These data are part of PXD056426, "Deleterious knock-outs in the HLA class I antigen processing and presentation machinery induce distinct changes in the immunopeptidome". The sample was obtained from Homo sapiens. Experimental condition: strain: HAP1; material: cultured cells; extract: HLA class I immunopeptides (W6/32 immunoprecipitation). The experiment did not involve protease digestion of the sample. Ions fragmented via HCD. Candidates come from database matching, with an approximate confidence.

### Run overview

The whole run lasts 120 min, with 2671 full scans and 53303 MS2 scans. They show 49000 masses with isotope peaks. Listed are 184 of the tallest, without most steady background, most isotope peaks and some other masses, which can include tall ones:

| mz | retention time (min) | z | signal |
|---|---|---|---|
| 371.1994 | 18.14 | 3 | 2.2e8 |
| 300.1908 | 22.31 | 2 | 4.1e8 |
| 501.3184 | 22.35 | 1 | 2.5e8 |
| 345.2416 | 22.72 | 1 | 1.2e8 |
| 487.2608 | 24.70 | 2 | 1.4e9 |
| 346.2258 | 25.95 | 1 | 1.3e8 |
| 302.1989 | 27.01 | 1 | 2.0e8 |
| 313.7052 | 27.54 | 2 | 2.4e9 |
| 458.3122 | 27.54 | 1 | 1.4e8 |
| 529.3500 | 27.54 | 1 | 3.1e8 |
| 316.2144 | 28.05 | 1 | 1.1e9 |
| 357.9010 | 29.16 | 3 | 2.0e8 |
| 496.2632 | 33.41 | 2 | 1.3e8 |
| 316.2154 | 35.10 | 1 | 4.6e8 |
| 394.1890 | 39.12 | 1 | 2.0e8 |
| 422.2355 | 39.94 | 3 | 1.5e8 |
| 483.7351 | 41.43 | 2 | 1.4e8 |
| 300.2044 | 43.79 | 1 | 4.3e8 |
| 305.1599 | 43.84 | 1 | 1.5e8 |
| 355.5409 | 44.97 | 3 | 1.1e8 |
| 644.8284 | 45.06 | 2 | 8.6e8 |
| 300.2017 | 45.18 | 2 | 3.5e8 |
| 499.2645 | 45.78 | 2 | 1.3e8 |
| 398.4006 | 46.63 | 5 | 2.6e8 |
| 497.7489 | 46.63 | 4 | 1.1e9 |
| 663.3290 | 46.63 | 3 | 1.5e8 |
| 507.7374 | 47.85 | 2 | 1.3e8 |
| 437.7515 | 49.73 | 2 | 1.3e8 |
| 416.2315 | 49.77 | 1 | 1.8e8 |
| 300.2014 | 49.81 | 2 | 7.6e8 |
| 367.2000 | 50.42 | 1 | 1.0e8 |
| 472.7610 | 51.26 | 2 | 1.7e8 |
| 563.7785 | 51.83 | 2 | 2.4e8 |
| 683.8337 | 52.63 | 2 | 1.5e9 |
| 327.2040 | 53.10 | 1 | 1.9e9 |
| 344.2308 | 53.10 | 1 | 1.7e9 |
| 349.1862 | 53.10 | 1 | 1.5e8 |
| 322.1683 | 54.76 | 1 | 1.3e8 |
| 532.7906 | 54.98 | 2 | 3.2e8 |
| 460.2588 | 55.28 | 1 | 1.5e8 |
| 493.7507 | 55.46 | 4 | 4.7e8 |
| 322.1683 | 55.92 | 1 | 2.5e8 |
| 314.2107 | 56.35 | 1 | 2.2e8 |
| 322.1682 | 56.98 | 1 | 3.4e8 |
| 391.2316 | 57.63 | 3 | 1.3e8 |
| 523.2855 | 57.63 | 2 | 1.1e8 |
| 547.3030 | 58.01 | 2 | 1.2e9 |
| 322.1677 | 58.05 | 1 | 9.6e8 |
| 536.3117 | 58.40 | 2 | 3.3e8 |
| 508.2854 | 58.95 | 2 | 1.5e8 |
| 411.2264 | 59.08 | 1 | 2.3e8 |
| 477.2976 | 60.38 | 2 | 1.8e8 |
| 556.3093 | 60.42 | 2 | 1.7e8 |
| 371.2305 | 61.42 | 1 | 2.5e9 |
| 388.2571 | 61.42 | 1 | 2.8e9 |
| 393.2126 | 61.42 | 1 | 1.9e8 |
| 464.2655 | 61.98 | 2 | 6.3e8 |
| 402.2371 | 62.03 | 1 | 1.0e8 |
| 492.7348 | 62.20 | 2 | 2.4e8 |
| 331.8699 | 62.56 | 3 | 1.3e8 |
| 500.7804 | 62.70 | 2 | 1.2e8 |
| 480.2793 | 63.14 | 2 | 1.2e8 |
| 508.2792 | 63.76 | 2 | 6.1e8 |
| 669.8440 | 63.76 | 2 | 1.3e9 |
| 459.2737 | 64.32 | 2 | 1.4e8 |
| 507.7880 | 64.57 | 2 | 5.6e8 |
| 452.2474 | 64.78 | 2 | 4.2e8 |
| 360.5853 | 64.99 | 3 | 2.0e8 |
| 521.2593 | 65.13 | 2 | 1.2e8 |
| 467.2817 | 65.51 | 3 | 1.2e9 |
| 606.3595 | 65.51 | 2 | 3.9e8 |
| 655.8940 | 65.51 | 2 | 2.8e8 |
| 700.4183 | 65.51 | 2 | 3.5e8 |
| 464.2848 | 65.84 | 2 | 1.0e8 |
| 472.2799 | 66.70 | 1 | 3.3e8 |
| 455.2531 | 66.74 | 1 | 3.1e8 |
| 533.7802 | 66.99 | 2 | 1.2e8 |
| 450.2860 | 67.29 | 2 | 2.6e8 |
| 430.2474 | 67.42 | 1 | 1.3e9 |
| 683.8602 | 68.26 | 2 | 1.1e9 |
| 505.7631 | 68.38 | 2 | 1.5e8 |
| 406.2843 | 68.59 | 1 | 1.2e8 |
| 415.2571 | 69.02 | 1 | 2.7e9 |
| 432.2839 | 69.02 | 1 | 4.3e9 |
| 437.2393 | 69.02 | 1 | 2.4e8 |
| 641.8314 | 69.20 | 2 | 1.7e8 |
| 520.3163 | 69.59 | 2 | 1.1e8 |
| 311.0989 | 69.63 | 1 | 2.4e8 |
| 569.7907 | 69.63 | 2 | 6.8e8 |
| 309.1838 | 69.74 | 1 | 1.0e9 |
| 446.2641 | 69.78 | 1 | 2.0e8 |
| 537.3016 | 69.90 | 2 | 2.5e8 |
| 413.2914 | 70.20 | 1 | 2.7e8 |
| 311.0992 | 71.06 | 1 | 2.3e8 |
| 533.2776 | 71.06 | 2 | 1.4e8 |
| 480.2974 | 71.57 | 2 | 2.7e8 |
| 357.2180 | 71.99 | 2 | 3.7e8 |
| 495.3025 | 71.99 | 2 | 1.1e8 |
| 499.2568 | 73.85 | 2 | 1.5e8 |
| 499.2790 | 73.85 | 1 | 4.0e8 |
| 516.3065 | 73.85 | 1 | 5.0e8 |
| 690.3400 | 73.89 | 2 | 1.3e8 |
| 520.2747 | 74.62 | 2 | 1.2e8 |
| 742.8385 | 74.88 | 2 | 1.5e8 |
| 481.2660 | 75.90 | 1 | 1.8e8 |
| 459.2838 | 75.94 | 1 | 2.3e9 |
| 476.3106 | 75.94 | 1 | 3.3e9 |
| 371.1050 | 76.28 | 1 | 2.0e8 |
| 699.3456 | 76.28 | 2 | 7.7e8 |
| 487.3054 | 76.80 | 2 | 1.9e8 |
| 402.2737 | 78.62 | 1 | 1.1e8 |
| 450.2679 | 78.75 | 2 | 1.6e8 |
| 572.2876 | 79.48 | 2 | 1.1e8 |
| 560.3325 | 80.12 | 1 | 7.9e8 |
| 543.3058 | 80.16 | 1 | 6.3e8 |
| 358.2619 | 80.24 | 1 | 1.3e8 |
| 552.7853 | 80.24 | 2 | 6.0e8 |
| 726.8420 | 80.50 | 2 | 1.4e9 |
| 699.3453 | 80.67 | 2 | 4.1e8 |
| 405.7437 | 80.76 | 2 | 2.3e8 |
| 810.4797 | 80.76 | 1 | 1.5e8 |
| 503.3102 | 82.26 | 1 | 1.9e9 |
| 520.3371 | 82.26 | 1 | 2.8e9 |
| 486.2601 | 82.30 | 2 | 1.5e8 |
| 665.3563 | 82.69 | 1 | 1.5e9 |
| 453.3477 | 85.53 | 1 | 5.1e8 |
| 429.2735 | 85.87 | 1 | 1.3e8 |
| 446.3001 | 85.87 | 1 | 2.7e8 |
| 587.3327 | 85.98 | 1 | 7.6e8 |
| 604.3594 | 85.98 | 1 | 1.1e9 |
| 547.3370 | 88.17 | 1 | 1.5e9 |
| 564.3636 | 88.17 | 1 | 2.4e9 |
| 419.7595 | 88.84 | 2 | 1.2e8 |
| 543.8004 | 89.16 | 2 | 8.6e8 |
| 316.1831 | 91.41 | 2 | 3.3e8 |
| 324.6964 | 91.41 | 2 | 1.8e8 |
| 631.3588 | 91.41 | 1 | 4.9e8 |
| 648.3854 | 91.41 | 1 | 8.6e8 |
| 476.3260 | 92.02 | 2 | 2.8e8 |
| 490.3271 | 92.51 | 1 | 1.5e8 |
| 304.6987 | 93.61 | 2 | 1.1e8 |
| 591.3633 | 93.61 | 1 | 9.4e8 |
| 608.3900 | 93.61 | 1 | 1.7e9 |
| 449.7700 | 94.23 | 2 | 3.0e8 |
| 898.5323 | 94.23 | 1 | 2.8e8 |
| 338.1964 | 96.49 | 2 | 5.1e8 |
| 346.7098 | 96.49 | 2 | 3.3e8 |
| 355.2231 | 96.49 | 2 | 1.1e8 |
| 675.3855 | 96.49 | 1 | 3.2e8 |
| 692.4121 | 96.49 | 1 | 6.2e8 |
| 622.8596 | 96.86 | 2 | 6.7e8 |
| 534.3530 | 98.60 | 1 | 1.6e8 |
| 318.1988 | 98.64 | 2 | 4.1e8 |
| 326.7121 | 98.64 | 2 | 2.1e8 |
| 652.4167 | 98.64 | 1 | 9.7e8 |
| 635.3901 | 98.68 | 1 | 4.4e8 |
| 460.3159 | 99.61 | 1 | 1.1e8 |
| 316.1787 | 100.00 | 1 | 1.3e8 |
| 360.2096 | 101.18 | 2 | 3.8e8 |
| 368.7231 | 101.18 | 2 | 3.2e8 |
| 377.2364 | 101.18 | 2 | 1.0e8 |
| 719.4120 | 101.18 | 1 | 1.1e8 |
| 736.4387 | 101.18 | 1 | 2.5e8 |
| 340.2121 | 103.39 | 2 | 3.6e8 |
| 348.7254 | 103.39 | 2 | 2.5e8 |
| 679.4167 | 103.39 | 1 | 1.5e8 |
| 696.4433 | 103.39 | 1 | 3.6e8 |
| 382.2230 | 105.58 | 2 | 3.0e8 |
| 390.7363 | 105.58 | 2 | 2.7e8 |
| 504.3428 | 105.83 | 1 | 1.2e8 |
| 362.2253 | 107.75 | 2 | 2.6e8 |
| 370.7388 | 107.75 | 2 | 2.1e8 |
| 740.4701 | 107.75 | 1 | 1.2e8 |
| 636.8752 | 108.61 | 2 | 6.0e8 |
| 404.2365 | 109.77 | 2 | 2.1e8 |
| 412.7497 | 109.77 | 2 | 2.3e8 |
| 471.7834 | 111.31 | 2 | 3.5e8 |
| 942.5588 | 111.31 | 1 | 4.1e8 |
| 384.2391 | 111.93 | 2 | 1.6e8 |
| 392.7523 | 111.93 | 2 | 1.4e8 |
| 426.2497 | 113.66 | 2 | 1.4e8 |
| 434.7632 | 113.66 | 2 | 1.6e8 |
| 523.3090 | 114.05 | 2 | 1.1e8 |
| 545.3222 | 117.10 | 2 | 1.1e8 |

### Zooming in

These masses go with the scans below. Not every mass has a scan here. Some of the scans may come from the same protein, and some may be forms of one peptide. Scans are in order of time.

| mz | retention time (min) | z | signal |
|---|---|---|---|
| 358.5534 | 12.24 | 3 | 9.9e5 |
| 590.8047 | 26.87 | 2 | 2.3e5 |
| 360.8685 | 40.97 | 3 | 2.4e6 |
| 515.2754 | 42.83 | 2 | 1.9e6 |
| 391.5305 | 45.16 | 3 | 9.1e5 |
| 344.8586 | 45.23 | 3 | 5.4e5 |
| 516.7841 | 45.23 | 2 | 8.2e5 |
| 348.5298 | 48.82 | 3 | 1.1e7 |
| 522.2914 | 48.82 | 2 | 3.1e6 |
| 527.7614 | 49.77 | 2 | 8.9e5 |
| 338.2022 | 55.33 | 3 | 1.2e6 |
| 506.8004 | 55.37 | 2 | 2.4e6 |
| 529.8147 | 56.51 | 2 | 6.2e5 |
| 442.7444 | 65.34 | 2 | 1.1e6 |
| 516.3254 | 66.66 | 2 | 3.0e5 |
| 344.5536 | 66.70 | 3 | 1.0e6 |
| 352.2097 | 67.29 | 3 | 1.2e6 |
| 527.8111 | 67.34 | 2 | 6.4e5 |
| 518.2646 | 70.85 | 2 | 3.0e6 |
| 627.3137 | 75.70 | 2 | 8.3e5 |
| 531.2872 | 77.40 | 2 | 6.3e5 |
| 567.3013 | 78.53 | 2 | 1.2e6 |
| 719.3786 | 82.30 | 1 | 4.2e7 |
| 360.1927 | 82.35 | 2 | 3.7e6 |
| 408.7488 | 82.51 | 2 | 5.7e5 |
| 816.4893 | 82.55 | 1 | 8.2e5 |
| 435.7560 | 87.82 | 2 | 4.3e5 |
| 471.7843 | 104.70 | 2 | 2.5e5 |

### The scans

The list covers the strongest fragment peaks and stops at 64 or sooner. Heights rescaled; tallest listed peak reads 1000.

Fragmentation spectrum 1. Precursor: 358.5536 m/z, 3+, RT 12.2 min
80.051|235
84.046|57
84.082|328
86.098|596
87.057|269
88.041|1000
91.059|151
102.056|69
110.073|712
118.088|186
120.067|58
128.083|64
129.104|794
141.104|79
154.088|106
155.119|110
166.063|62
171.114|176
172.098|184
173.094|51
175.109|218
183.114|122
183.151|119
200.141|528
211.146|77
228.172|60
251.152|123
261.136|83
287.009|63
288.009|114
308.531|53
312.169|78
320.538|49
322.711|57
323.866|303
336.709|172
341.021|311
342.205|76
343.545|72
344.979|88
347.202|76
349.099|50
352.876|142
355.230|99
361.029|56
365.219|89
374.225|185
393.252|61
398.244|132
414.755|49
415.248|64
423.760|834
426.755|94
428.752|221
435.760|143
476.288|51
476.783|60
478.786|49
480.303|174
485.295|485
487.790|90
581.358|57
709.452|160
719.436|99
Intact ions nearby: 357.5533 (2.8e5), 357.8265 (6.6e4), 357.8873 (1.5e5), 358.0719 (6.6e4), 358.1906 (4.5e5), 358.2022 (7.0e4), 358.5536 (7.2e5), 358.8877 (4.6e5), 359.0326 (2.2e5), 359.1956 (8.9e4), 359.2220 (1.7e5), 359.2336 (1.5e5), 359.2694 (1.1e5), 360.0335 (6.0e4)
Ion assignments: 118.088 -> y(1) +V; 175.109 -> y(2) +G; 312.169 -> y(3) +H; 581.358 -> y(5) +RI; 709.452 -> y(6) +K; 355.230 -> y(6) 2+; 423.760 -> y(7) 2+ +H; 480.303 -> y(8) 2+ +I; 320.538 -> y(8) 3+; 478.786 -> b(8) 2+; 415.248 -> y(7)-NH3 2+; 87.057 -> a(1); 200.141 -> a(2); 352.876 -> prec-NH3 3+; 84.082 -> immonium K-NH3; 86.098 -> immonium L/I; 110.073 -> immonium H
Sequences that fit: {"NIHKRIHGV": "99%"}

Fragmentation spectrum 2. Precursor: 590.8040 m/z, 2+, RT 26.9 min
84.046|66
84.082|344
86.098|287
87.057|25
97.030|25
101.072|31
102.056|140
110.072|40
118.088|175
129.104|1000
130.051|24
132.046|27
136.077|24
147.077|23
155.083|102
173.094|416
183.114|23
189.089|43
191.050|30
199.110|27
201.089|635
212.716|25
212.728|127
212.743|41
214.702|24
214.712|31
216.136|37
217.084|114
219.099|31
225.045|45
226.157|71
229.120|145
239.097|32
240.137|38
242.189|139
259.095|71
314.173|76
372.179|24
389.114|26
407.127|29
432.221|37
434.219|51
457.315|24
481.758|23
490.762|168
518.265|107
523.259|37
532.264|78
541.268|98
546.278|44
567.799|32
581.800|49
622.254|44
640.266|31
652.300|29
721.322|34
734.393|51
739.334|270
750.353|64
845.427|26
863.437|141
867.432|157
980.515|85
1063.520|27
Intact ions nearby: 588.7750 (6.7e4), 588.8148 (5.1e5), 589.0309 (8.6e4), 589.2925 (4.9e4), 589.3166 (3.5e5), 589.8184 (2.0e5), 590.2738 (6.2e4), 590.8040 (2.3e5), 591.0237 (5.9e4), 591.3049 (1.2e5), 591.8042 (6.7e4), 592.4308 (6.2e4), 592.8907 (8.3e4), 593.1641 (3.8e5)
Ion assignments: 118.088 -> y(1) +V; 652.300 -> y(6); 739.334 -> y(7) +S; 867.432 -> y(8) +K; 434.219 -> y(8) 2+; 980.515 -> y(9) +L; 490.762 -> y(9) 2+; 201.089 -> b(2) +AE; 314.173 -> b(3) +L; 1063.520 -> b(10); 532.264 -> b(10) 2+; 229.120 -> y(2)-H2O; 721.322 -> y(7)-H2O; 481.758 -> y(9)-H2O 2+; 546.278 -> y(10)-H2O 2+; 523.259 -> b(10)-H2O 2+; 173.094 -> a(2); 581.800 -> prec-H2O 2+; 189.089 -> internal SE-CO; 191.050 -> internal SC; 216.136 -> internal KS; 217.084 -> internal SE; 242.189 -> internal LK; 407.127 -> internal SCSE; 457.315 -> internal LKSK; 84.046 -> immonium E-H2O; 84.082 -> immonium K-NH3; 86.098 -> immonium L/I; 102.056 -> immonium E
Sequences that fit: {"AELKSKSCSEV": "90%"}

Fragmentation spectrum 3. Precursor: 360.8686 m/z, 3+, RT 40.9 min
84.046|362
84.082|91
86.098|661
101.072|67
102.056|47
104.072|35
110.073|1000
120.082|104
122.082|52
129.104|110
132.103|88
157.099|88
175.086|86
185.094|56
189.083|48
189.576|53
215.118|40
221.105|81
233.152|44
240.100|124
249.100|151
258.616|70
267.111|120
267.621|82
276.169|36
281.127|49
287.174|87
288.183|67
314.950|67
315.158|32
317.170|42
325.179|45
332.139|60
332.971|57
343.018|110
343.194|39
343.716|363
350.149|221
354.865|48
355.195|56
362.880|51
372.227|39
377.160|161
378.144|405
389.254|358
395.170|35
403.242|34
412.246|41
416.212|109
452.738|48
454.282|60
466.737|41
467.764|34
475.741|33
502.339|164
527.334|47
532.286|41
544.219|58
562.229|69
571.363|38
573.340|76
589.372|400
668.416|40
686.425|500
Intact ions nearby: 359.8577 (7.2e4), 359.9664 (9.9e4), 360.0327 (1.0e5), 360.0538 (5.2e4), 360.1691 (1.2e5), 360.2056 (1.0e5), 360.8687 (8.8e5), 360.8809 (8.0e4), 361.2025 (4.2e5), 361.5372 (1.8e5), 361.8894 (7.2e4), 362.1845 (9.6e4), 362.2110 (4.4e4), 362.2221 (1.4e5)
Ion assignments: 132.103 -> y(1) +L; 233.152 -> y(2) +T; 389.254 -> y(3) +R; 502.339 -> y(4) +I; 589.372 -> y(5) +S; 686.425 -> y(6) +P; 343.716 -> y(6) 2+; 412.246 -> y(7) 2+ +H; 395.170 -> b(3) +QEH; 372.227 -> y(3)-NH3; 571.363 -> y(5)-H2O; 668.416 -> y(6)-H2O; 403.242 -> y(7)-H2O 2+; 467.764 -> y(8)-H2O 2+; 240.100 -> b(2)-H2O; 377.160 -> b(3)-H2O; 378.144 -> b(3)-NH3; 189.083 -> b(3)-H2O 2+; 189.576 -> b(3)-NH3 2+; 562.229 -> b(5)-NH3; 281.127 -> b(5)-H2O 2+; 416.212 -> b(7)-NH3 2+; 466.737 -> b(8)-NH3 2+; 101.072 -> a(1); 354.865 -> prec-H2O 3+; 355.195 -> prec-NH3 3+; 157.099 -> internal PS-CO; 185.094 -> internal PS; 249.100 -> internal EH-H2O; 267.111 -> internal EH; 454.282 -> internal PSIR; 84.046 -> immonium E-H2O; 86.098 -> immonium L/I; 102.056 -> immonium E; 110.073 -> immonium H
Sequences that fit: {"QEHPSIRTL": "99%"}

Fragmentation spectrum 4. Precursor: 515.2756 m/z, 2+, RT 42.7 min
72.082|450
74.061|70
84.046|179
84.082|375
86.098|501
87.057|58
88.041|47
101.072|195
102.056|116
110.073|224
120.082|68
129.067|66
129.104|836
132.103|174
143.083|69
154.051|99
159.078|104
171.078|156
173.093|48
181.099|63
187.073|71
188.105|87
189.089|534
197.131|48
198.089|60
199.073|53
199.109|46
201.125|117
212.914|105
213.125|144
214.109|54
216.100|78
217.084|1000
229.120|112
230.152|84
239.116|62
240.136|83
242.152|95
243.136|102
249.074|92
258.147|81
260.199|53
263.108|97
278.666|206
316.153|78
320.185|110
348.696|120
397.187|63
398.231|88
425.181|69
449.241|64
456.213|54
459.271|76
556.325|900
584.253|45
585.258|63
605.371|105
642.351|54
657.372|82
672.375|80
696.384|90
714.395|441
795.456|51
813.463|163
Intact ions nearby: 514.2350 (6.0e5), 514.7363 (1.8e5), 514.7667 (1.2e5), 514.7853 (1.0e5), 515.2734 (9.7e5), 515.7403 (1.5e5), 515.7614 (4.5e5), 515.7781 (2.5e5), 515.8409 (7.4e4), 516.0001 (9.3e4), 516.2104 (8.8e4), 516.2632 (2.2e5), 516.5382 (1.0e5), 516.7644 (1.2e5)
Ion assignments: 132.103 -> y(1) +L; 459.271 -> y(5); 556.325 -> y(6) +P; 278.666 -> y(6) 2+; 657.372 -> y(7) +T; 714.395 -> y(8) +G; 813.463 -> y(9) +V; 217.084 -> b(2) +SE; 316.153 -> b(3) +V; 320.185 -> y(7)-H2O 2+; 696.384 -> y(8)-H2O; 348.696 -> y(8)-H2O 2+; 795.456 -> y(9)-H2O; 398.231 -> y(9)-H2O 2+; 199.073 -> b(2)-H2O; 456.213 -> b(5)-H2O; 189.089 -> a(2); 159.078 -> internal GT; 181.099 -> internal TP-H2O; 199.109 -> internal TP; 201.125 -> internal EV-CO; 229.120 -> internal EV; 240.136 -> internal VGT-H2O; 258.147 -> internal VGT; 72.082 -> immonium V; 74.061 -> immonium T; 84.046 -> immonium E-H2O; 86.098 -> immonium L/I; 102.056 -> immonium E
Sequences that fit: {"SEVGTPGGRGL": "99%"}

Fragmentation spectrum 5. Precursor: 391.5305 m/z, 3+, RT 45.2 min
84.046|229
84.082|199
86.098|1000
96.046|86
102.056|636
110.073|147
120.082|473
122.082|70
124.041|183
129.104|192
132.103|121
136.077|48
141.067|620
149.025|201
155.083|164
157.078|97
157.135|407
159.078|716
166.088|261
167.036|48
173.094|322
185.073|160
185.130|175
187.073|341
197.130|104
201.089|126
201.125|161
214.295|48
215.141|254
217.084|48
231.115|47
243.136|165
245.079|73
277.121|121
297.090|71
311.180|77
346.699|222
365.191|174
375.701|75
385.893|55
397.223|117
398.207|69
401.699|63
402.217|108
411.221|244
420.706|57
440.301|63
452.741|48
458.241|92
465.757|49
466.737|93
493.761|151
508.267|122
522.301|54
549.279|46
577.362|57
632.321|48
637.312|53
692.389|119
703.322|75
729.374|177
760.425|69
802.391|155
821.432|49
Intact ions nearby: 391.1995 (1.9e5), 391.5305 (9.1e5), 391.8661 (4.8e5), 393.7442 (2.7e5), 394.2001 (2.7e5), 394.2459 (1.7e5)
Ion assignments: none
Sequences that fit: unidentified

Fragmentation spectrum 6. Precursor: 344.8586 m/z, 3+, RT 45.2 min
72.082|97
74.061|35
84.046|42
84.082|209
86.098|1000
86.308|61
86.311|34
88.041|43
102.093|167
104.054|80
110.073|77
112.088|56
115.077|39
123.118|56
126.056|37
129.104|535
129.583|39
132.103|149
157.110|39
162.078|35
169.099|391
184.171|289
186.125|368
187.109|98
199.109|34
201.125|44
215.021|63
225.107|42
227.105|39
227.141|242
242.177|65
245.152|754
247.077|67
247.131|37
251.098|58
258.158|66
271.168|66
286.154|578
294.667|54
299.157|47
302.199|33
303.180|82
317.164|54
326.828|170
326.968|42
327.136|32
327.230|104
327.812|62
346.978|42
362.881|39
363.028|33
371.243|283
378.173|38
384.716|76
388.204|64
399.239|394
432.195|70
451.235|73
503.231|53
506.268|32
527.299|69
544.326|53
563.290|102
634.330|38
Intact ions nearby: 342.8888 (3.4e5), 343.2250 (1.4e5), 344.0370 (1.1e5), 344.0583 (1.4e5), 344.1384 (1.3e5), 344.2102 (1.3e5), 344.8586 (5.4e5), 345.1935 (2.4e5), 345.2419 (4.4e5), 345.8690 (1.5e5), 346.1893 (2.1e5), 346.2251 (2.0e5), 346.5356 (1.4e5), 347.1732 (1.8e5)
Ion assignments: 132.103 -> y(1) +L; 247.131 -> y(2) +D; 378.173 -> y(3) +M; 506.268 -> y(4) +K; 563.290 -> y(5) +G; 634.330 -> y(6) +A; 286.154 -> b(2) +RE; 399.239 -> b(3) +I; 527.299 -> b(5) +AG; 451.235 -> b(8) 2+ +KMD; 384.716 -> b(7)-H2O 2+; 258.158 -> a(2); 371.243 -> a(3); 317.164 -> internal GKM; 388.204 -> internal AGKM; 432.195 -> internal GKMD; 84.046 -> immonium E-H2O; 84.082 -> immonium K-NH3; 86.098 -> immonium L/I; 88.041 -> immonium D; 104.054 -> immonium M; 112.088 -> immonium R-NH3
Sequences that fit: {"REIAGKMDL": "99%"}

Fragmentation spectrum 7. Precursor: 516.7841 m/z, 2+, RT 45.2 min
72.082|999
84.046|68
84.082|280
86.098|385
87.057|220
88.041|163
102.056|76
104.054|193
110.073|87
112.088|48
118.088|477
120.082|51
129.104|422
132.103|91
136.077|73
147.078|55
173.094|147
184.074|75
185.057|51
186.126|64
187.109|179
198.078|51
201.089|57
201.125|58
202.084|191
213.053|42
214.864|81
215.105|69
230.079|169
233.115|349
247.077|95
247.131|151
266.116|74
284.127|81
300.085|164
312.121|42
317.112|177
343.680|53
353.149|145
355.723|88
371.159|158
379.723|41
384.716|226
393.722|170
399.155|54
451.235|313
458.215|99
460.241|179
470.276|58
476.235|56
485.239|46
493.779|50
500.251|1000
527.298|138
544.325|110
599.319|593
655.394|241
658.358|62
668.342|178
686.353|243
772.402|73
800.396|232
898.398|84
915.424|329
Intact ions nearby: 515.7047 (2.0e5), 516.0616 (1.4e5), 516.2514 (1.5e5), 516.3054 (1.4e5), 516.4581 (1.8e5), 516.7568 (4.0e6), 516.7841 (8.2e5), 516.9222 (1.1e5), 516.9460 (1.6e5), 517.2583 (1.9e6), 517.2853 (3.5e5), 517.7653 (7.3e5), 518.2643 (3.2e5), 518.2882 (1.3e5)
The same neutral mass as scan 6, at another charge and at about the same time. Shared peaks include scan 6's b(5), b(8) 2+, y(1) and y(2).
Ion assignments: 132.103 -> y(1) +L; 247.131 -> y(2) +D; 470.276 -> b(4); 527.298 -> b(5) +G; 655.394 -> b(6) +K; 393.722 -> b(7) 2+ +M; 451.235 -> b(8) 2+ +D; 384.716 -> b(7)-H2O 2+; 84.046 -> immonium E-H2O; 84.082 -> immonium K-NH3; 86.098 -> immonium L/I; 88.041 -> immonium D; 102.056 -> immonium E; 104.054 -> immonium M; 112.088 -> immonium R-NH3
Sequences that fit: {"REIAGKMDL": "99%"}

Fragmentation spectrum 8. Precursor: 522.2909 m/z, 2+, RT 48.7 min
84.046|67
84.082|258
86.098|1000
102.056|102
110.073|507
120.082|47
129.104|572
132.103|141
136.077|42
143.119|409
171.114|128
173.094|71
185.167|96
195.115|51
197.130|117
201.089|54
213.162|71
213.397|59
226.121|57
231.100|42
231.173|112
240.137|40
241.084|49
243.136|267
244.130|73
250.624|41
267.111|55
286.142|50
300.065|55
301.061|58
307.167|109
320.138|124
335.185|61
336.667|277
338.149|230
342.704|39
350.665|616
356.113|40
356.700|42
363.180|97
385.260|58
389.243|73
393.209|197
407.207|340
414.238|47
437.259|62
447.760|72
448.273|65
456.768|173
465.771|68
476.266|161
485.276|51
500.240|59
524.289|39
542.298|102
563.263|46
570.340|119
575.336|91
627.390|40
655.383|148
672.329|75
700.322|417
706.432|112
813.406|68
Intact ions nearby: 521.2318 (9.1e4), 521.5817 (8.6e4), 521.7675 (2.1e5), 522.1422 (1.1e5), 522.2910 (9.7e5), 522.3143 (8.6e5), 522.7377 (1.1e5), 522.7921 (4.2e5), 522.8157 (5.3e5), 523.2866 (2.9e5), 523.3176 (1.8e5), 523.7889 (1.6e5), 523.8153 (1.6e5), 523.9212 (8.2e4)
Ion assignments: 132.103 -> y(1) +L; 231.173 -> y(2) +V; 706.432 -> y(7); 201.089 -> b(2) +AE; 338.149 -> b(3) +H; 563.263 -> b(6) +PAG; 700.322 -> b(7) +H; 350.665 -> b(7) 2+; 813.406 -> b(8) +L; 407.207 -> b(8) 2+; 213.162 -> y(2)-H2O; 320.138 -> b(3)-H2O; 173.094 -> a(2); 672.329 -> a(7); 226.121 -> internal PAG; 267.111 -> internal EH; 363.180 -> internal HPAG; 476.266 -> internal PAGHL; 575.336 -> internal PAGHLV; 84.046 -> immonium E-H2O; 86.098 -> immonium L/I; 102.056 -> immonium E; 110.073 -> immonium H
Sequences that fit: {"AEHPAGHLVL": "99%"}

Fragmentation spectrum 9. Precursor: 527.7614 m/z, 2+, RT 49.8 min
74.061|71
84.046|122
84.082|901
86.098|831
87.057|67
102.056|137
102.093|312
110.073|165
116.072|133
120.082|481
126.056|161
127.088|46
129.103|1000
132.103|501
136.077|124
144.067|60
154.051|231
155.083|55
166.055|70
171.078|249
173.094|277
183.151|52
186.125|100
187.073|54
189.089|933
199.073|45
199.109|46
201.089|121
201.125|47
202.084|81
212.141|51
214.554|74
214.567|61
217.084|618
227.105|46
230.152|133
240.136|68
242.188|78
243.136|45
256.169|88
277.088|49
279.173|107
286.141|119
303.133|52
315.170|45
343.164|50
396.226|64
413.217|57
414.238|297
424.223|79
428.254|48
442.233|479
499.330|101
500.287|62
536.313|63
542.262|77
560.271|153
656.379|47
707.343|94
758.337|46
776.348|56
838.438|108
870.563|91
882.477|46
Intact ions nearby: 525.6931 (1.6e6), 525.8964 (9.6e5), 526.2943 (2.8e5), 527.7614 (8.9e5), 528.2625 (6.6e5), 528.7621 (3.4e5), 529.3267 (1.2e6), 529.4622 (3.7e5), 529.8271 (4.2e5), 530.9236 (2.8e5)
Ion assignments: 132.103 -> y(1) +L; 279.173 -> y(2) +F; 536.313 -> y(4) +KE; 838.438 -> y(7) +SNT; 217.084 -> b(2) +SE; 776.348 -> b(7); 199.073 -> b(2)-H2O; 758.337 -> b(7)-H2O; 189.089 -> a(2); 303.133 -> internal SNT; 74.061 -> immonium T; 84.046 -> immonium E-H2O; 84.082 -> immonium K-NH3; 86.098 -> immonium L/I; 87.057 -> immonium N; 102.056 -> immonium E; 120.082 -> immonium F
Sequences that fit: {"SESNTKEFL": "90%"}

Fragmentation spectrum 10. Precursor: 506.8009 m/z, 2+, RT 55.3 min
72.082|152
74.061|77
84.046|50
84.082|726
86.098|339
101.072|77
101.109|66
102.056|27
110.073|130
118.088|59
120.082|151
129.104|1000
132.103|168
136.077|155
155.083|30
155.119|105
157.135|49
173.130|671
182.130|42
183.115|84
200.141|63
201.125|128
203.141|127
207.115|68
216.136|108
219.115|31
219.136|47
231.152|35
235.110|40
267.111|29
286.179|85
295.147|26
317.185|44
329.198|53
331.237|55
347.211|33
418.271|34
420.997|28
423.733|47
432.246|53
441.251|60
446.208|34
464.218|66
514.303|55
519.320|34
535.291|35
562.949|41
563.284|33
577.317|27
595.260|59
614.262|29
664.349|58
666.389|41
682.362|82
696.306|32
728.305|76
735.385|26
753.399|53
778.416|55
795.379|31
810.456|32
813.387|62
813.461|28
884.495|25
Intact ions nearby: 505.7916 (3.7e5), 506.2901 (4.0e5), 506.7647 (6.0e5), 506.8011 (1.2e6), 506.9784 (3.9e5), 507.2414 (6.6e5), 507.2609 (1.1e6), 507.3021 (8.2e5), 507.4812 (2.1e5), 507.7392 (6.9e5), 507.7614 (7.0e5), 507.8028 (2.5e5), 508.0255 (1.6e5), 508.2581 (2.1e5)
Ion assignments: 132.103 -> y(1) +L; 203.141 -> y(2) +A; 331.237 -> y(3) +K; 418.271 -> y(4) +S; 519.320 -> y(5) +T; 666.389 -> y(6) +F; 813.461 -> y(7) +F; 884.495 -> y(8) +A; 200.141 -> b(2) +KA; 347.211 -> b(3) +F; 682.362 -> b(6) +FTS; 810.456 -> b(7) +K; 441.251 -> b(8) 2+ +A; 201.125 -> y(4)-NH3 2+; 182.130 -> b(2)-H2O; 183.115 -> b(2)-NH3; 329.198 -> b(3)-H2O; 577.317 -> b(5)-H2O; 664.349 -> b(6)-H2O; 432.246 -> b(8)-H2O 2+; 101.109 -> a(1); 317.185 -> internal TSK; 74.061 -> immonium T; 84.082 -> immonium K-NH3; 86.098 -> immonium L/I; 120.082 -> immonium F
Sequences that fit: {"KAFFTSKAL": "99%"}

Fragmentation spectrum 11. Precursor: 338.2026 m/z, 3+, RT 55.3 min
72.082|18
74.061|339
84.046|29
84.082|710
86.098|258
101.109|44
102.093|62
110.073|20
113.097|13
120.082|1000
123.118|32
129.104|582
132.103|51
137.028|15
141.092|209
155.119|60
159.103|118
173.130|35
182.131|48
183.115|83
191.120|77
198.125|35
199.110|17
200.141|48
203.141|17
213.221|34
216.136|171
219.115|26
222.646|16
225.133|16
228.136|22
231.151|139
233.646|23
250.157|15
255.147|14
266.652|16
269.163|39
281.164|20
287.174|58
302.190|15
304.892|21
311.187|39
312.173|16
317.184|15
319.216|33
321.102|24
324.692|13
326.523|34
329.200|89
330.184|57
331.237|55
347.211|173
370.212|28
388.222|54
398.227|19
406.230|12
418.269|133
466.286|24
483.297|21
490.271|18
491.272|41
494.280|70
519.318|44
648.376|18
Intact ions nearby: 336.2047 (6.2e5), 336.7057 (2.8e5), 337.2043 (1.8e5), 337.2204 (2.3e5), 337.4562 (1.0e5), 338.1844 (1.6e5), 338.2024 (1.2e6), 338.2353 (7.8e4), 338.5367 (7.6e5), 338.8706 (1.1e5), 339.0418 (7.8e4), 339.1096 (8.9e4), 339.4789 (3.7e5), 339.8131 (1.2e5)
The same neutral mass as scan 10, in a different charge state and at about the same time. Shared peaks include that scan's b(2), b(3), y(1), y(2), y(3), y(4) and y(5).
Ion assignments: 132.103 -> y(1) +L; 203.141 -> y(2) +A; 331.237 -> y(3) +K; 418.269 -> y(4) +S; 519.318 -> y(5) +T; 200.141 -> b(2) +KA; 347.211 -> b(3) +F; 494.280 -> b(4) +F; 648.376 -> y(6)-H2O; 324.692 -> y(6)-H2O 2+; 398.227 -> y(7)-H2O 2+; 182.131 -> b(2)-H2O; 183.115 -> b(2)-NH3; 329.200 -> b(3)-H2O; 330.184 -> b(3)-NH3; 101.109 -> a(1); 319.216 -> a(3); 466.286 -> a(4); 191.120 -> internal AF-CO; 198.125 -> internal SK-H2O; 216.136 -> internal SK; 219.115 -> internal AF; 269.163 -> internal SKA-H2O; 287.174 -> internal SKA; 317.184 -> internal TSK; 388.222 -> internal TSKA; 74.061 -> immonium T; 84.082 -> immonium K-NH3; 86.098 -> immonium L/I; 120.082 -> immonium F
Sequences that fit: {"KAFFTSKAL": "99%"}

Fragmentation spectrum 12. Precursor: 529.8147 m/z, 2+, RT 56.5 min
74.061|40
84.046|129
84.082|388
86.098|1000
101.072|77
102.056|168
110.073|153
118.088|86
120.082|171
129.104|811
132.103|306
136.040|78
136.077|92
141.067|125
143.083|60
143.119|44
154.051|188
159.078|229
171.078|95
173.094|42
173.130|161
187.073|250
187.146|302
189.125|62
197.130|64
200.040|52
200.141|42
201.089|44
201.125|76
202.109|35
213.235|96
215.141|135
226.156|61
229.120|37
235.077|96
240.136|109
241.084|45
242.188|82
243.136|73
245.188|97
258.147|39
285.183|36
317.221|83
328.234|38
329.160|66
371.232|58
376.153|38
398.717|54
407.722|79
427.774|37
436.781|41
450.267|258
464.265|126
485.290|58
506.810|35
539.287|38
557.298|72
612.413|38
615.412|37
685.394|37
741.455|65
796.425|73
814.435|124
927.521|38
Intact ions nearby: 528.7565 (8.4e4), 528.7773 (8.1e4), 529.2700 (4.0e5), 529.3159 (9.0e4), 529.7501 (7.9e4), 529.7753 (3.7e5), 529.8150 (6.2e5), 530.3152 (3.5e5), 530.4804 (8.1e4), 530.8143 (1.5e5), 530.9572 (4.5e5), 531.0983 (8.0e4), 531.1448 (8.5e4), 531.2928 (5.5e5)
Ion assignments: 132.103 -> y(1) +L; 245.188 -> y(2) +I; 615.412 -> y(5) +LKE; 436.781 -> y(7) 2+ +EK; 187.073 -> b(2) +GE; 557.298 -> b(5) +EKL; 685.394 -> b(6) +K; 814.435 -> b(7) +E; 407.722 -> b(7) 2+; 927.521 -> b(8) +I; 464.265 -> b(8) 2+; 427.774 -> y(7)-H2O 2+; 539.287 -> b(5)-H2O; 796.425 -> b(7)-H2O; 398.717 -> b(7)-H2O 2+; 159.078 -> a(2); 371.232 -> internal EKL; 84.046 -> immonium E-H2O; 84.082 -> immonium K-NH3; 86.098 -> immonium L/I; 102.056 -> immonium E
Sequences that fit: {"GEEKLKEIL": "99%"}

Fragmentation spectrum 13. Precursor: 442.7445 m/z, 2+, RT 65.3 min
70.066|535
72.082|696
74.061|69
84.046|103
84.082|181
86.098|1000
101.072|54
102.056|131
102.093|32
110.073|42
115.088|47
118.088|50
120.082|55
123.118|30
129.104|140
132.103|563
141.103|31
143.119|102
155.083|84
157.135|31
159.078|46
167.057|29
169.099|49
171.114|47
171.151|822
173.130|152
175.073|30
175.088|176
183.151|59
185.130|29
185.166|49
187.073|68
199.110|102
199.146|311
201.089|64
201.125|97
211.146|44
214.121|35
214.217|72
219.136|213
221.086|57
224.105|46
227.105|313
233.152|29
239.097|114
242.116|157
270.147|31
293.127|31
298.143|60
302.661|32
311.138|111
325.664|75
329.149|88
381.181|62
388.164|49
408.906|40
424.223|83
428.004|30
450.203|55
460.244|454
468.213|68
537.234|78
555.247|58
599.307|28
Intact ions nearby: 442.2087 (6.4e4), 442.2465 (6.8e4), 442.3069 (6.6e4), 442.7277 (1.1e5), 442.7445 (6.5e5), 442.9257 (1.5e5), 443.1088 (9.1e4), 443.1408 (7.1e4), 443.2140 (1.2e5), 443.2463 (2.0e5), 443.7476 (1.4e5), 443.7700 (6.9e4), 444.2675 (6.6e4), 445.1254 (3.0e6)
Ion assignments: 132.103 -> y(1) +L; 219.136 -> y(2) +S; 460.244 -> y(5) +PGS; 199.146 -> b(2) +VV; 201.125 -> y(2)-H2O; 171.151 -> a(2); 155.083 -> internal PG; 175.073 -> internal SS; 199.110 -> internal PE-CO; 224.105 -> internal PGS-H2O; 227.105 -> internal PE; 242.116 -> internal PGS; 329.149 -> internal PGSS; 381.181 -> internal PEPG; 468.213 -> internal PEPGS; 555.247 -> internal PEPGSS; 70.066 -> immonium P; 72.082 -> immonium V; 84.046 -> immonium E-H2O; 86.098 -> immonium L/I; 102.056 -> immonium E
Sequences that fit: {"VVPEPGSSL": "98%"}

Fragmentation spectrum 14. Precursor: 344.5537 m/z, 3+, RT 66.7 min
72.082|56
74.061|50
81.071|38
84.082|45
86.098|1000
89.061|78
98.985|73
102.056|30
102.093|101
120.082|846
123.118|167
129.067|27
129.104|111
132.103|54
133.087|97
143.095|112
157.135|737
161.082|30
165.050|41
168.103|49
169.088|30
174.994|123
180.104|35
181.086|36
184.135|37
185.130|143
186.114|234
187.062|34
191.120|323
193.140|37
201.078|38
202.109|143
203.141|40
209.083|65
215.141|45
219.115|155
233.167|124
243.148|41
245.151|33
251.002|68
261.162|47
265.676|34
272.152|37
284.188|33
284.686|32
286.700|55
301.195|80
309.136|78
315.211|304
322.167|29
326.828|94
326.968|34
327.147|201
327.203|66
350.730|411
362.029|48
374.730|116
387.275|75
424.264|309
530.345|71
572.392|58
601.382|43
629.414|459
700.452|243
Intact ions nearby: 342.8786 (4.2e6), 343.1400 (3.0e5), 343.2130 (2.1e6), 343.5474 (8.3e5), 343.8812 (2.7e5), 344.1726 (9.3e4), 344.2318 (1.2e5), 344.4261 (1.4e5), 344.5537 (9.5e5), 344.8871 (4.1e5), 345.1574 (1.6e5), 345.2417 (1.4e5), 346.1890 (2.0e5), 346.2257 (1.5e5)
Ion assignments: 387.275 -> y(3) +LRV; 572.392 -> y(5) +GK; 286.700 -> y(5) 2+; 629.414 -> y(6) +G; 315.211 -> y(6) 2+; 700.452 -> y(7) +A; 350.730 -> y(7) 2+; 424.264 -> y(8) 2+ +F; 185.130 -> b(2) +AL; 157.135 -> a(2); 129.067 -> internal AG; 191.120 -> internal FA-CO; 219.115 -> internal FA; 233.167 -> internal LF-CO; 243.148 -> internal GGK; 261.162 -> internal LF; 72.082 -> immonium V; 84.082 -> immonium K-NH3; 86.098 -> immonium L/I; 120.082 -> immonium F
Sequences that fit: {"ALFAGGKLRV": "99%"}

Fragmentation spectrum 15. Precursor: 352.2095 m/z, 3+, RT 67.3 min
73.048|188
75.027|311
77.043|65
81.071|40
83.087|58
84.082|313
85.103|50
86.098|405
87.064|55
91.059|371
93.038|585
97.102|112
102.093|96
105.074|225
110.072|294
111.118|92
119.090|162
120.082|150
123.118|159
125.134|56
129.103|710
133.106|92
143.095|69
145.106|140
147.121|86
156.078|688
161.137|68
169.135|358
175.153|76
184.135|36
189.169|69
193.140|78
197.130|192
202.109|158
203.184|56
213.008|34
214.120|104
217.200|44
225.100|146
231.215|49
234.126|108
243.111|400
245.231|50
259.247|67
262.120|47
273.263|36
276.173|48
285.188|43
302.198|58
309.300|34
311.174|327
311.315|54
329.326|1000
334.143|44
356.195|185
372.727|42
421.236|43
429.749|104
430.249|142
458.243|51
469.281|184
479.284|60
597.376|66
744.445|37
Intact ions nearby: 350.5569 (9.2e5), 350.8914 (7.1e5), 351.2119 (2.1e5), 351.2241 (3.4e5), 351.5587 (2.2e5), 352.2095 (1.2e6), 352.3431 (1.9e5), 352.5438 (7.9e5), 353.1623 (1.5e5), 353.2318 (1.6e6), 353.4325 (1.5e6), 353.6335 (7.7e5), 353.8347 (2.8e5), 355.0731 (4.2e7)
Ion assignments: 156.078 -> y(1) +H; 243.111 -> y(2) +S; 356.195 -> y(3) +L; 469.281 -> y(4) +L; 597.376 -> y(5) +K; 744.445 -> y(6) +F; 372.727 -> y(6) 2+; 429.749 -> y(7) 2+ +N; 479.284 -> y(8) 2+ +V; 197.130 -> b(2) +PV; 311.174 -> b(3) +N; 458.243 -> b(4) +F; 225.100 -> y(2)-H2O; 421.236 -> y(7)-NH3 2+; 169.135 -> a(2); 430.249 -> a(4); 84.082 -> immonium K-NH3; 86.098 -> immonium L/I; 110.072 -> immonium H; 120.082 -> immonium F
Sequences that fit: {"PVNFKLLSH": "99%"}

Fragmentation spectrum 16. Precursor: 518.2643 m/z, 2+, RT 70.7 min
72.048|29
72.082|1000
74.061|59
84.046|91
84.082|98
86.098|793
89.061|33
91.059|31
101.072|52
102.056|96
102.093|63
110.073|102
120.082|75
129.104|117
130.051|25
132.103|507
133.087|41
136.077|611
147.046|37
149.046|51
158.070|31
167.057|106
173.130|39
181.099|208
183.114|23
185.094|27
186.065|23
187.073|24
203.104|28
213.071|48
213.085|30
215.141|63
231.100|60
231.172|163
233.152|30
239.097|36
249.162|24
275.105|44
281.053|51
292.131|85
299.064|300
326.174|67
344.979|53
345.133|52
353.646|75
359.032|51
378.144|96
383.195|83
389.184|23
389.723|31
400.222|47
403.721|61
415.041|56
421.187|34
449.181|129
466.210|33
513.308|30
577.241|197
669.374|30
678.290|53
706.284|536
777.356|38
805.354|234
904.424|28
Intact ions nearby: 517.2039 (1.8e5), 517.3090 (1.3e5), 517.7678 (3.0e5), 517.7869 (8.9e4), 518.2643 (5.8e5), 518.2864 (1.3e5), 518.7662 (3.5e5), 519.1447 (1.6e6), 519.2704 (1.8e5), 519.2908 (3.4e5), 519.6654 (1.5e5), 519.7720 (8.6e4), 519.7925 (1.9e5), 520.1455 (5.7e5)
Ion assignments: 132.103 -> y(1) +L; 231.172 -> y(2) +V; 378.144 -> b(3) +(-17.03)-QEH; 449.181 -> b(4) +A; 577.241 -> b(5) +Q; 706.284 -> b(6) +E; 353.646 -> b(6) 2+; 805.354 -> b(7) +V; 904.424 -> b(8) +V; 345.133 -> b(6)-NH3 2+; 84.046 -> a(1); 421.187 -> a(4); 678.290 -> a(6); 777.356 -> a(7); 466.210 -> internal EHAQ; 72.082 -> immonium V; 86.098 -> immonium L/I; 101.072 -> immonium Q; 102.056 -> immonium E; 110.073 -> immonium H
Sequences that fit: {"(-17.03)-QEHAQEVVL": "99%"}

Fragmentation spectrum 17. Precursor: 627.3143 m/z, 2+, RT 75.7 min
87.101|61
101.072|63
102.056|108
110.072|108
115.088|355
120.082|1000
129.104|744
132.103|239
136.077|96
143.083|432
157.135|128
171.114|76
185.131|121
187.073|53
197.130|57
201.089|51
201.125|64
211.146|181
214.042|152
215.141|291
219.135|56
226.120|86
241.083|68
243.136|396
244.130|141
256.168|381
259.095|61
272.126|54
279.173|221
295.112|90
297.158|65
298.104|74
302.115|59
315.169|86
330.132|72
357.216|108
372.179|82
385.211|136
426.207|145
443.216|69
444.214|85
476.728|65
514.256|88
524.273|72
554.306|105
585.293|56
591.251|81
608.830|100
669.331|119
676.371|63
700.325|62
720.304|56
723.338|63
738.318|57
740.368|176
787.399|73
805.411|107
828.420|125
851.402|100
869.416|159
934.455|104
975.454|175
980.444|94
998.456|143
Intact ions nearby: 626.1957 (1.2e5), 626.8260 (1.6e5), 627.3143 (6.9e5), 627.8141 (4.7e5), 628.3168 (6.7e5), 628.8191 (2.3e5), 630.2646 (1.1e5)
Ion assignments: 132.103 -> y(1) +L; 279.173 -> y(2) +F; 426.207 -> y(3) +M(+15.99); 554.306 -> y(4) +K; 669.331 -> y(5) +D; 740.368 -> y(6) +A; 869.416 -> y(7) +E; 998.456 -> y(8) +E; 143.083 -> b(2) +AA; 256.168 -> b(3) +L; 385.211 -> b(4) +E; 514.256 -> b(5) +E; 585.293 -> b(6) +A; 700.325 -> b(7) +D; 828.420 -> b(8) +K; 975.454 -> b(9) +M(+15.99); 676.371 -> y(6)-CH4SO; 723.338 -> y(6)-NH3; 805.411 -> y(7)-CH4SO; 851.402 -> y(7)-H2O; 934.455 -> y(8)-CH4SO; 980.444 -> y(8)-H2O; 115.088 -> a(2); 357.216 -> a(4); 157.135 -> internal AL-CO; 185.131 -> internal AL; 187.073 -> internal AD; 201.089 -> internal EA; 215.141 -> internal LE-CO; 241.083 -> internal EE-H2O; 243.136 -> internal LE; 244.130 -> internal DK; 259.095 -> internal EE; 295.112 -> internal M(+15.99)F; 315.169 -> internal ADK; 330.132 -> internal EEA; 372.179 -> internal LEE; 443.216 -> internal ALEE; 444.214 -> internal EADK; 102.056 -> immonium E; 120.082 -> immonium F
Sequences that fit: {"AALEEADKM(+15.99)FL": "99%"}

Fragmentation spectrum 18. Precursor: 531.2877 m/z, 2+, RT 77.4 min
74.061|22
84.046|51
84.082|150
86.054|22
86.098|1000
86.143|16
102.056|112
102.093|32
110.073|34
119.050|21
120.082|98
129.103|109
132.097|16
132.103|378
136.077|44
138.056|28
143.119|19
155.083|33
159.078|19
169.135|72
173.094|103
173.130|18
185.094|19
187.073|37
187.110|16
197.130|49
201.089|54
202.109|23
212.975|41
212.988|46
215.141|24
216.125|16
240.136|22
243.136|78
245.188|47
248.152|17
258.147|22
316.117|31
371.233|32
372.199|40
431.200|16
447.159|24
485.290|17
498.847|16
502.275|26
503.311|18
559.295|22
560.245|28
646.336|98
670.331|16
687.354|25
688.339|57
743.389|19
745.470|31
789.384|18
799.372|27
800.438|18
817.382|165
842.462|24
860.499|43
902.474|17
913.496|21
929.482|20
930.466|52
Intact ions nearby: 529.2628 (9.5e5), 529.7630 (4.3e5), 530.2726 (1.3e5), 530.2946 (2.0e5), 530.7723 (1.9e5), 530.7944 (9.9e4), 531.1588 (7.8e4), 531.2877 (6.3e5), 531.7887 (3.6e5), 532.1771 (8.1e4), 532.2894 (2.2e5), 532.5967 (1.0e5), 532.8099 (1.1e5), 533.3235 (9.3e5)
Ion assignments: 132.103 -> y(1) +L; 245.188 -> y(2) +I; 258.147 -> b(2) +KE; 371.233 -> b(3) +L; 502.275 -> b(4) +M; 559.295 -> b(5) +G; 688.339 -> b(6) +E; 817.382 -> b(7) +E; 930.466 -> b(8) +I; 240.136 -> b(2)-H2O; 670.331 -> b(6)-H2O; 799.372 -> b(7)-H2O; 789.384 -> a(7); 902.474 -> a(8); 159.078 -> internal GE-CO; 187.073 -> internal GE; 215.141 -> internal EL-CO; 243.136 -> internal EL; 316.117 -> internal GEE; 431.200 -> internal ELMG; 447.159 -> internal MGEE; 84.046 -> immonium E-H2O; 84.082 -> immonium K-NH3; 86.098 -> immonium L/I; 102.056 -> immonium E
Sequences that fit: {"KELMGEEIL": "99%"}

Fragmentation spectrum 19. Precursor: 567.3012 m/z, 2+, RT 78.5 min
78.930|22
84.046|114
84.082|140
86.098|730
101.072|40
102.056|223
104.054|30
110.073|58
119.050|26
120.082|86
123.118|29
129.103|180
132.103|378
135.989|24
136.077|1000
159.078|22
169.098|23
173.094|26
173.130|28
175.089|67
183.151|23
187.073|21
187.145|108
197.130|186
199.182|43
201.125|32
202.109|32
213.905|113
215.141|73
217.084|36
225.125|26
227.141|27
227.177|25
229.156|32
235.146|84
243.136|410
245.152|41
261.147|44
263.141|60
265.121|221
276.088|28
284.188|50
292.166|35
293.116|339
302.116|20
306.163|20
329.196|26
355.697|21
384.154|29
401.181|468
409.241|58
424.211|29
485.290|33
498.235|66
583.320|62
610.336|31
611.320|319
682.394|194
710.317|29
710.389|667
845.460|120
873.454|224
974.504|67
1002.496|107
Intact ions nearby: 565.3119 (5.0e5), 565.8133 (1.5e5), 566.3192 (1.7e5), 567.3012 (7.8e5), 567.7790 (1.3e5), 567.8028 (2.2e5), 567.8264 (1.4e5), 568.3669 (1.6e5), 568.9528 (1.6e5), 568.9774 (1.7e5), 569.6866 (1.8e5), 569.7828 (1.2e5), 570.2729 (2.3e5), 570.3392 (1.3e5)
Ion assignments: 132.103 -> y(1) +I; 261.147 -> y(2) +E; 424.211 -> y(3) +Y; 401.181 -> b(3) +RED; 498.235 -> b(4) +P; 611.320 -> b(5) +I; 306.163 -> b(5) 2+; 710.389 -> b(6) +V; 355.697 -> b(6) 2+; 873.454 -> b(7) +Y; 1002.496 -> b(8) +E; 243.136 -> y(2)-H2O; 384.154 -> b(3)-NH3; 583.320 -> a(5); 682.394 -> a(6); 845.460 -> a(7); 974.504 -> a(8); 235.146 -> internal VY-CO; 263.141 -> internal VY; 265.121 -> internal YE-CO; 293.116 -> internal YE; 84.046 -> immonium E-H2O; 86.098 -> immonium L/I; 102.056 -> immonium E; 136.077 -> immonium Y
Sequences that fit: {"REDPIVYEI": "99%"}

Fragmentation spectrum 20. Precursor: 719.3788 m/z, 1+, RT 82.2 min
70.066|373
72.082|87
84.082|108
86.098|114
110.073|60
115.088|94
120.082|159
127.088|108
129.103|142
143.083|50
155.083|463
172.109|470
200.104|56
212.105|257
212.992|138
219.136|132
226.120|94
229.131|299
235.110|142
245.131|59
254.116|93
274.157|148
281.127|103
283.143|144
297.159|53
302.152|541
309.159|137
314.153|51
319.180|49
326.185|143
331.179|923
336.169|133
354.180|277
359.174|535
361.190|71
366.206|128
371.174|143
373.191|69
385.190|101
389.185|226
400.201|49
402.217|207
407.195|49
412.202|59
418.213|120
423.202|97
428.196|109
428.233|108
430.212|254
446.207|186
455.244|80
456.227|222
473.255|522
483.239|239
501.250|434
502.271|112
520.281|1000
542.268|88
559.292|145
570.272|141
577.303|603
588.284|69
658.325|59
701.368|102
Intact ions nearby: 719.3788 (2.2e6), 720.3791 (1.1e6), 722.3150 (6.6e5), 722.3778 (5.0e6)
Ion assignments: 219.136 -> y(2) +SL; 366.206 -> y(3) +F; 520.281 -> y(5) +PG; 577.303 -> y(6) +G; 143.083 -> b(2) +AA; 200.104 -> b(3) +G; 297.159 -> b(4) +P; 354.180 -> b(5) +G; 501.250 -> b(6) +F; 588.284 -> b(7) +S; 502.271 -> y(5)-H2O; 559.292 -> y(6)-H2O; 336.169 -> b(5)-H2O; 483.239 -> b(6)-H2O; 570.272 -> b(7)-H2O; 115.088 -> a(2); 172.109 -> a(3); 326.185 -> a(5); 473.255 -> a(6); 701.368 -> prec-H2O; 212.105 -> internal GPG; 226.120 -> internal AGP; 283.143 -> internal AGPG; 302.152 -> internal PGF; 359.174 -> internal GPGF; 389.185 -> internal PGFS; 70.066 -> immonium P; 86.098 -> immonium L/I; 120.082 -> immonium F
Sequences that fit: {"AAGPGFSL": "99%"}

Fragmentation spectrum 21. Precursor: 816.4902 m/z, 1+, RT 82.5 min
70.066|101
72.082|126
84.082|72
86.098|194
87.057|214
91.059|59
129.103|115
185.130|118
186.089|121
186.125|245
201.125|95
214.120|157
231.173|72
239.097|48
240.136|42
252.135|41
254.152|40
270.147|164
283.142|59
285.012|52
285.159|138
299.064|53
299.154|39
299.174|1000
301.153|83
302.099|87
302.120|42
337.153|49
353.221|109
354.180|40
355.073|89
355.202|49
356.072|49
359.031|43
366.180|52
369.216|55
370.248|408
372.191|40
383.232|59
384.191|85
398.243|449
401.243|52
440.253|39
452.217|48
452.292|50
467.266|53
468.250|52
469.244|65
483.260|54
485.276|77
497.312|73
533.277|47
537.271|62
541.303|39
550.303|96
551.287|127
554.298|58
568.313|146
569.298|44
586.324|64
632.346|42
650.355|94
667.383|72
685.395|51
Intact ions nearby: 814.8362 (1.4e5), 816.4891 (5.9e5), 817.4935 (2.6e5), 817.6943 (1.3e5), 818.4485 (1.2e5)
Ion assignments: 231.173 -> y(2) +VL; 185.130 -> b(2) +LA; 299.174 -> b(3) +N; 398.243 -> b(4) +V; 485.276 -> b(5) +S; 586.324 -> b(6) +T; 685.395 -> b(7) +V; 401.243 -> y(4)-H2O; 467.266 -> b(5)-H2O; 468.250 -> b(5)-NH3; 568.313 -> b(6)-H2O; 569.298 -> b(6)-NH3; 667.383 -> b(7)-H2O; 370.248 -> a(4); 283.142 -> internal NVS-H2O; 285.159 -> internal ANV; 301.153 -> internal NVS; 372.191 -> internal ANVS; 72.082 -> immonium V; 86.098 -> immonium L/I; 87.057 -> immonium N
Sequences that fit: {"LANVSTVL": "95%"}

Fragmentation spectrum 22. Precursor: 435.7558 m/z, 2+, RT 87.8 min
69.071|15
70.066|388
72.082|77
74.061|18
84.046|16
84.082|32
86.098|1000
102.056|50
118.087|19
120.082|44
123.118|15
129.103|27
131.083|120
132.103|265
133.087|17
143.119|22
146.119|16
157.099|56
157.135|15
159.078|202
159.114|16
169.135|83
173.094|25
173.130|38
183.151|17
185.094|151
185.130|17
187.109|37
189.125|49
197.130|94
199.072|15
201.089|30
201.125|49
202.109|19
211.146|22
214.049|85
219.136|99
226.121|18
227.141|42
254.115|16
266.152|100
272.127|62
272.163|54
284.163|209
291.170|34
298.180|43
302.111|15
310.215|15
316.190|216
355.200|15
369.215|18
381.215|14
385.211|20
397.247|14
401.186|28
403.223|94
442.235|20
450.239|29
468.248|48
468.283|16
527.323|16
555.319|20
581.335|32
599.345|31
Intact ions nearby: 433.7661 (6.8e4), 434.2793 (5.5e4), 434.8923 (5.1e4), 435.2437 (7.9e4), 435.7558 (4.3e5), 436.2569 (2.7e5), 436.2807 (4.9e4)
Ion assignments: 132.103 -> y(1) +I; 219.136 -> y(2) +S; 316.190 -> y(3) +P; 403.223 -> y(4) +S; 599.345 -> y(6) +PV; 159.078 -> b(2) +SA; 272.163 -> b(3) +L; 369.215 -> b(4) +P; 468.283 -> b(5) +V; 555.319 -> b(6) +S; 201.125 -> y(2)-H2O; 298.180 -> y(3)-H2O; 385.211 -> y(4)-H2O; 581.335 -> y(6)-H2O; 131.083 -> a(2); 527.323 -> a(6); 157.099 -> internal SP-CO; 157.135 -> internal AL-CO; 159.114 -> internal VS-CO; 169.135 -> internal PV-CO; 183.151 -> internal LP-CO; 185.094 -> internal SP; 185.130 -> internal AL; 187.109 -> internal VS; 197.130 -> internal PV; 211.146 -> internal LP; 254.115 -> internal SPS-H2O; 266.152 -> internal PVS-H2O; 272.127 -> internal SPS; 284.163 -> internal PVS; 310.215 -> internal LPV; 381.215 -> internal PVSP; 397.247 -> internal LPVS; 468.248 -> internal PVSPS; 70.066 -> immonium P; 72.082 -> immonium V; 86.098 -> immonium L/I
Sequences that fit: {"SALPVSPSI": "99%"}

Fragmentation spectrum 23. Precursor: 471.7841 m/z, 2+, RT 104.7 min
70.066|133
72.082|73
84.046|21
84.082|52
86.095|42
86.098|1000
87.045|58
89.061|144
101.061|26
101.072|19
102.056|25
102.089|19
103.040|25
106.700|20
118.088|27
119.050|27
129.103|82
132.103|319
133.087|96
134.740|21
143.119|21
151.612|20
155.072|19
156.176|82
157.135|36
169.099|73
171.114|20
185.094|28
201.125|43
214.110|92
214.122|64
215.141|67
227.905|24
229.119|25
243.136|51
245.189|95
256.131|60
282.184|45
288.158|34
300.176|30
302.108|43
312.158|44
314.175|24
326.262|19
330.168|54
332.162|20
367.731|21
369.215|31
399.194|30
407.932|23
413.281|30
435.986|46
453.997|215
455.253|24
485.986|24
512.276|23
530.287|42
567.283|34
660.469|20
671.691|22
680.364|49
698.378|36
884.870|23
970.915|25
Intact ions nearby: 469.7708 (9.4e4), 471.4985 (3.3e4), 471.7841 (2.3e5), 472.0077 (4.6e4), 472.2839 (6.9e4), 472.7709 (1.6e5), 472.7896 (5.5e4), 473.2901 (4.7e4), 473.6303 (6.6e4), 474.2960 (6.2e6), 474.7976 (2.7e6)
Ion assignments: 132.103 -> y(1) +L; 245.189 -> y(2) +L; 413.281 -> y(4) +PA; 243.136 -> b(2) +LE; 330.168 -> b(3) +S; 530.287 -> b(5) +IS; 698.378 -> b(7) +PA; 312.158 -> b(3)-H2O; 512.276 -> b(5)-H2O; 680.364 -> b(7)-H2O; 215.141 -> a(2); 169.099 -> internal PA; 185.094 -> internal SP; 201.125 -> internal SI; 256.131 -> internal SPA; 282.184 -> internal PAL; 288.158 -> internal SIS; 369.215 -> internal ISPA; 70.066 -> immonium P; 84.046 -> immonium E-H2O; 86.098 -> immonium L/I; 102.056 -> immonium E
Sequences that fit: {"LESISPALL": "99%"}

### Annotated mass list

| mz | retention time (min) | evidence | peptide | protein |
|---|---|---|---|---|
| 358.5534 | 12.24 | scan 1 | NIHKRIHGV | RPL31 |
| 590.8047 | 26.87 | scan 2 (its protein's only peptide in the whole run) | AELKSKSCSEV | GPC4 (rests on one peptide) |
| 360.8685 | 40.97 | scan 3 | QEHPSIRTL | IPO5 |
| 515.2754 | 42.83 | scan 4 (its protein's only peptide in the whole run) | SEVGTPGGRGL | ID1 (rests on one peptide) |
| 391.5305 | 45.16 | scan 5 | not assigned | - |
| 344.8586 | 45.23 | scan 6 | REIAGKMDL | ARHGEF18 |
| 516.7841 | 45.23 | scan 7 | REIAGKMDL | ARHGEF18 |
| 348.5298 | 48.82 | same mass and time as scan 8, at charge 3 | AEHPAGHLVL | PUM3 |
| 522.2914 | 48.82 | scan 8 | AEHPAGHLVL | PUM3 |
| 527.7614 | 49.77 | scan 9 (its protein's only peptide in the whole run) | SESNTKEFL | ATG2B (rests on one peptide) |
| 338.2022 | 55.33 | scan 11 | KAFFTSKAL | PRPF8 |
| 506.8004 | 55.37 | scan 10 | KAFFTSKAL | PRPF8 |
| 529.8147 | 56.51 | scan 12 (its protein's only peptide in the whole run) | GEEKLKEIL | YARS1 (rests on one peptide) |
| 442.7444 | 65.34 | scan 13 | VVPEPGSSL | CRMP1 |
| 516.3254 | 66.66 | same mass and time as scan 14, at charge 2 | ALFAGGKLRV | TMED4 |
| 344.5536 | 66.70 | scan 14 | ALFAGGKLRV | TMED4 |
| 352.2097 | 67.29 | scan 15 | PVNFKLLSH | HBA of Bos taurus (or a close relative), a contaminant |
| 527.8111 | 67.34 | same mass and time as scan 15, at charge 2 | PVNFKLLSH | HBA of Bos taurus (or a close relative), a contaminant |
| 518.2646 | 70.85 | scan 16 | (-17.03)-QEHAQEVVL | PUM3 |
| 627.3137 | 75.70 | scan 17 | AALEEADKM(+15.99)FL | EID1 |
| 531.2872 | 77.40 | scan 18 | KELMGEEIL | LARS1 |
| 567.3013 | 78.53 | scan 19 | REDPIVYEI | MET |
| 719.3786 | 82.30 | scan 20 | AAGPGFSL | CDK11A (or a close relative) |
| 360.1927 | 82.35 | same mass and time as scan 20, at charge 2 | AAGPGFSL | CDK11A (or a close relative) |
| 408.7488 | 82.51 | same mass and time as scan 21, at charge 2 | LANVSTVL | HBA of Bos taurus (or a close relative), a contaminant |
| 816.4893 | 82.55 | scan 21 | LANVSTVL | HBA of Bos taurus (or a close relative), a contaminant |
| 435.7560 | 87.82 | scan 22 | SALPVSPSI | EPB41L5 |
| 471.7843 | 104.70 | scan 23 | LESISPALL | PUM3 |

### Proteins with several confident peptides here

- Scans 8, 16 and 23: 3 peptides of Pumilio homolog 3 (PUM3, Q15397). These scans cover residues 483-491, 495-503 and 549-558 of its 648 residues.
- Scans 15 and 21: 2 peptides of Hemoglobin subunit alpha (HBA, P01966, Bos taurus), a common contaminant. These scans cover residues 96-104 and 130-137 of its 142 residues. 1 of the peptides could also come from a close relative.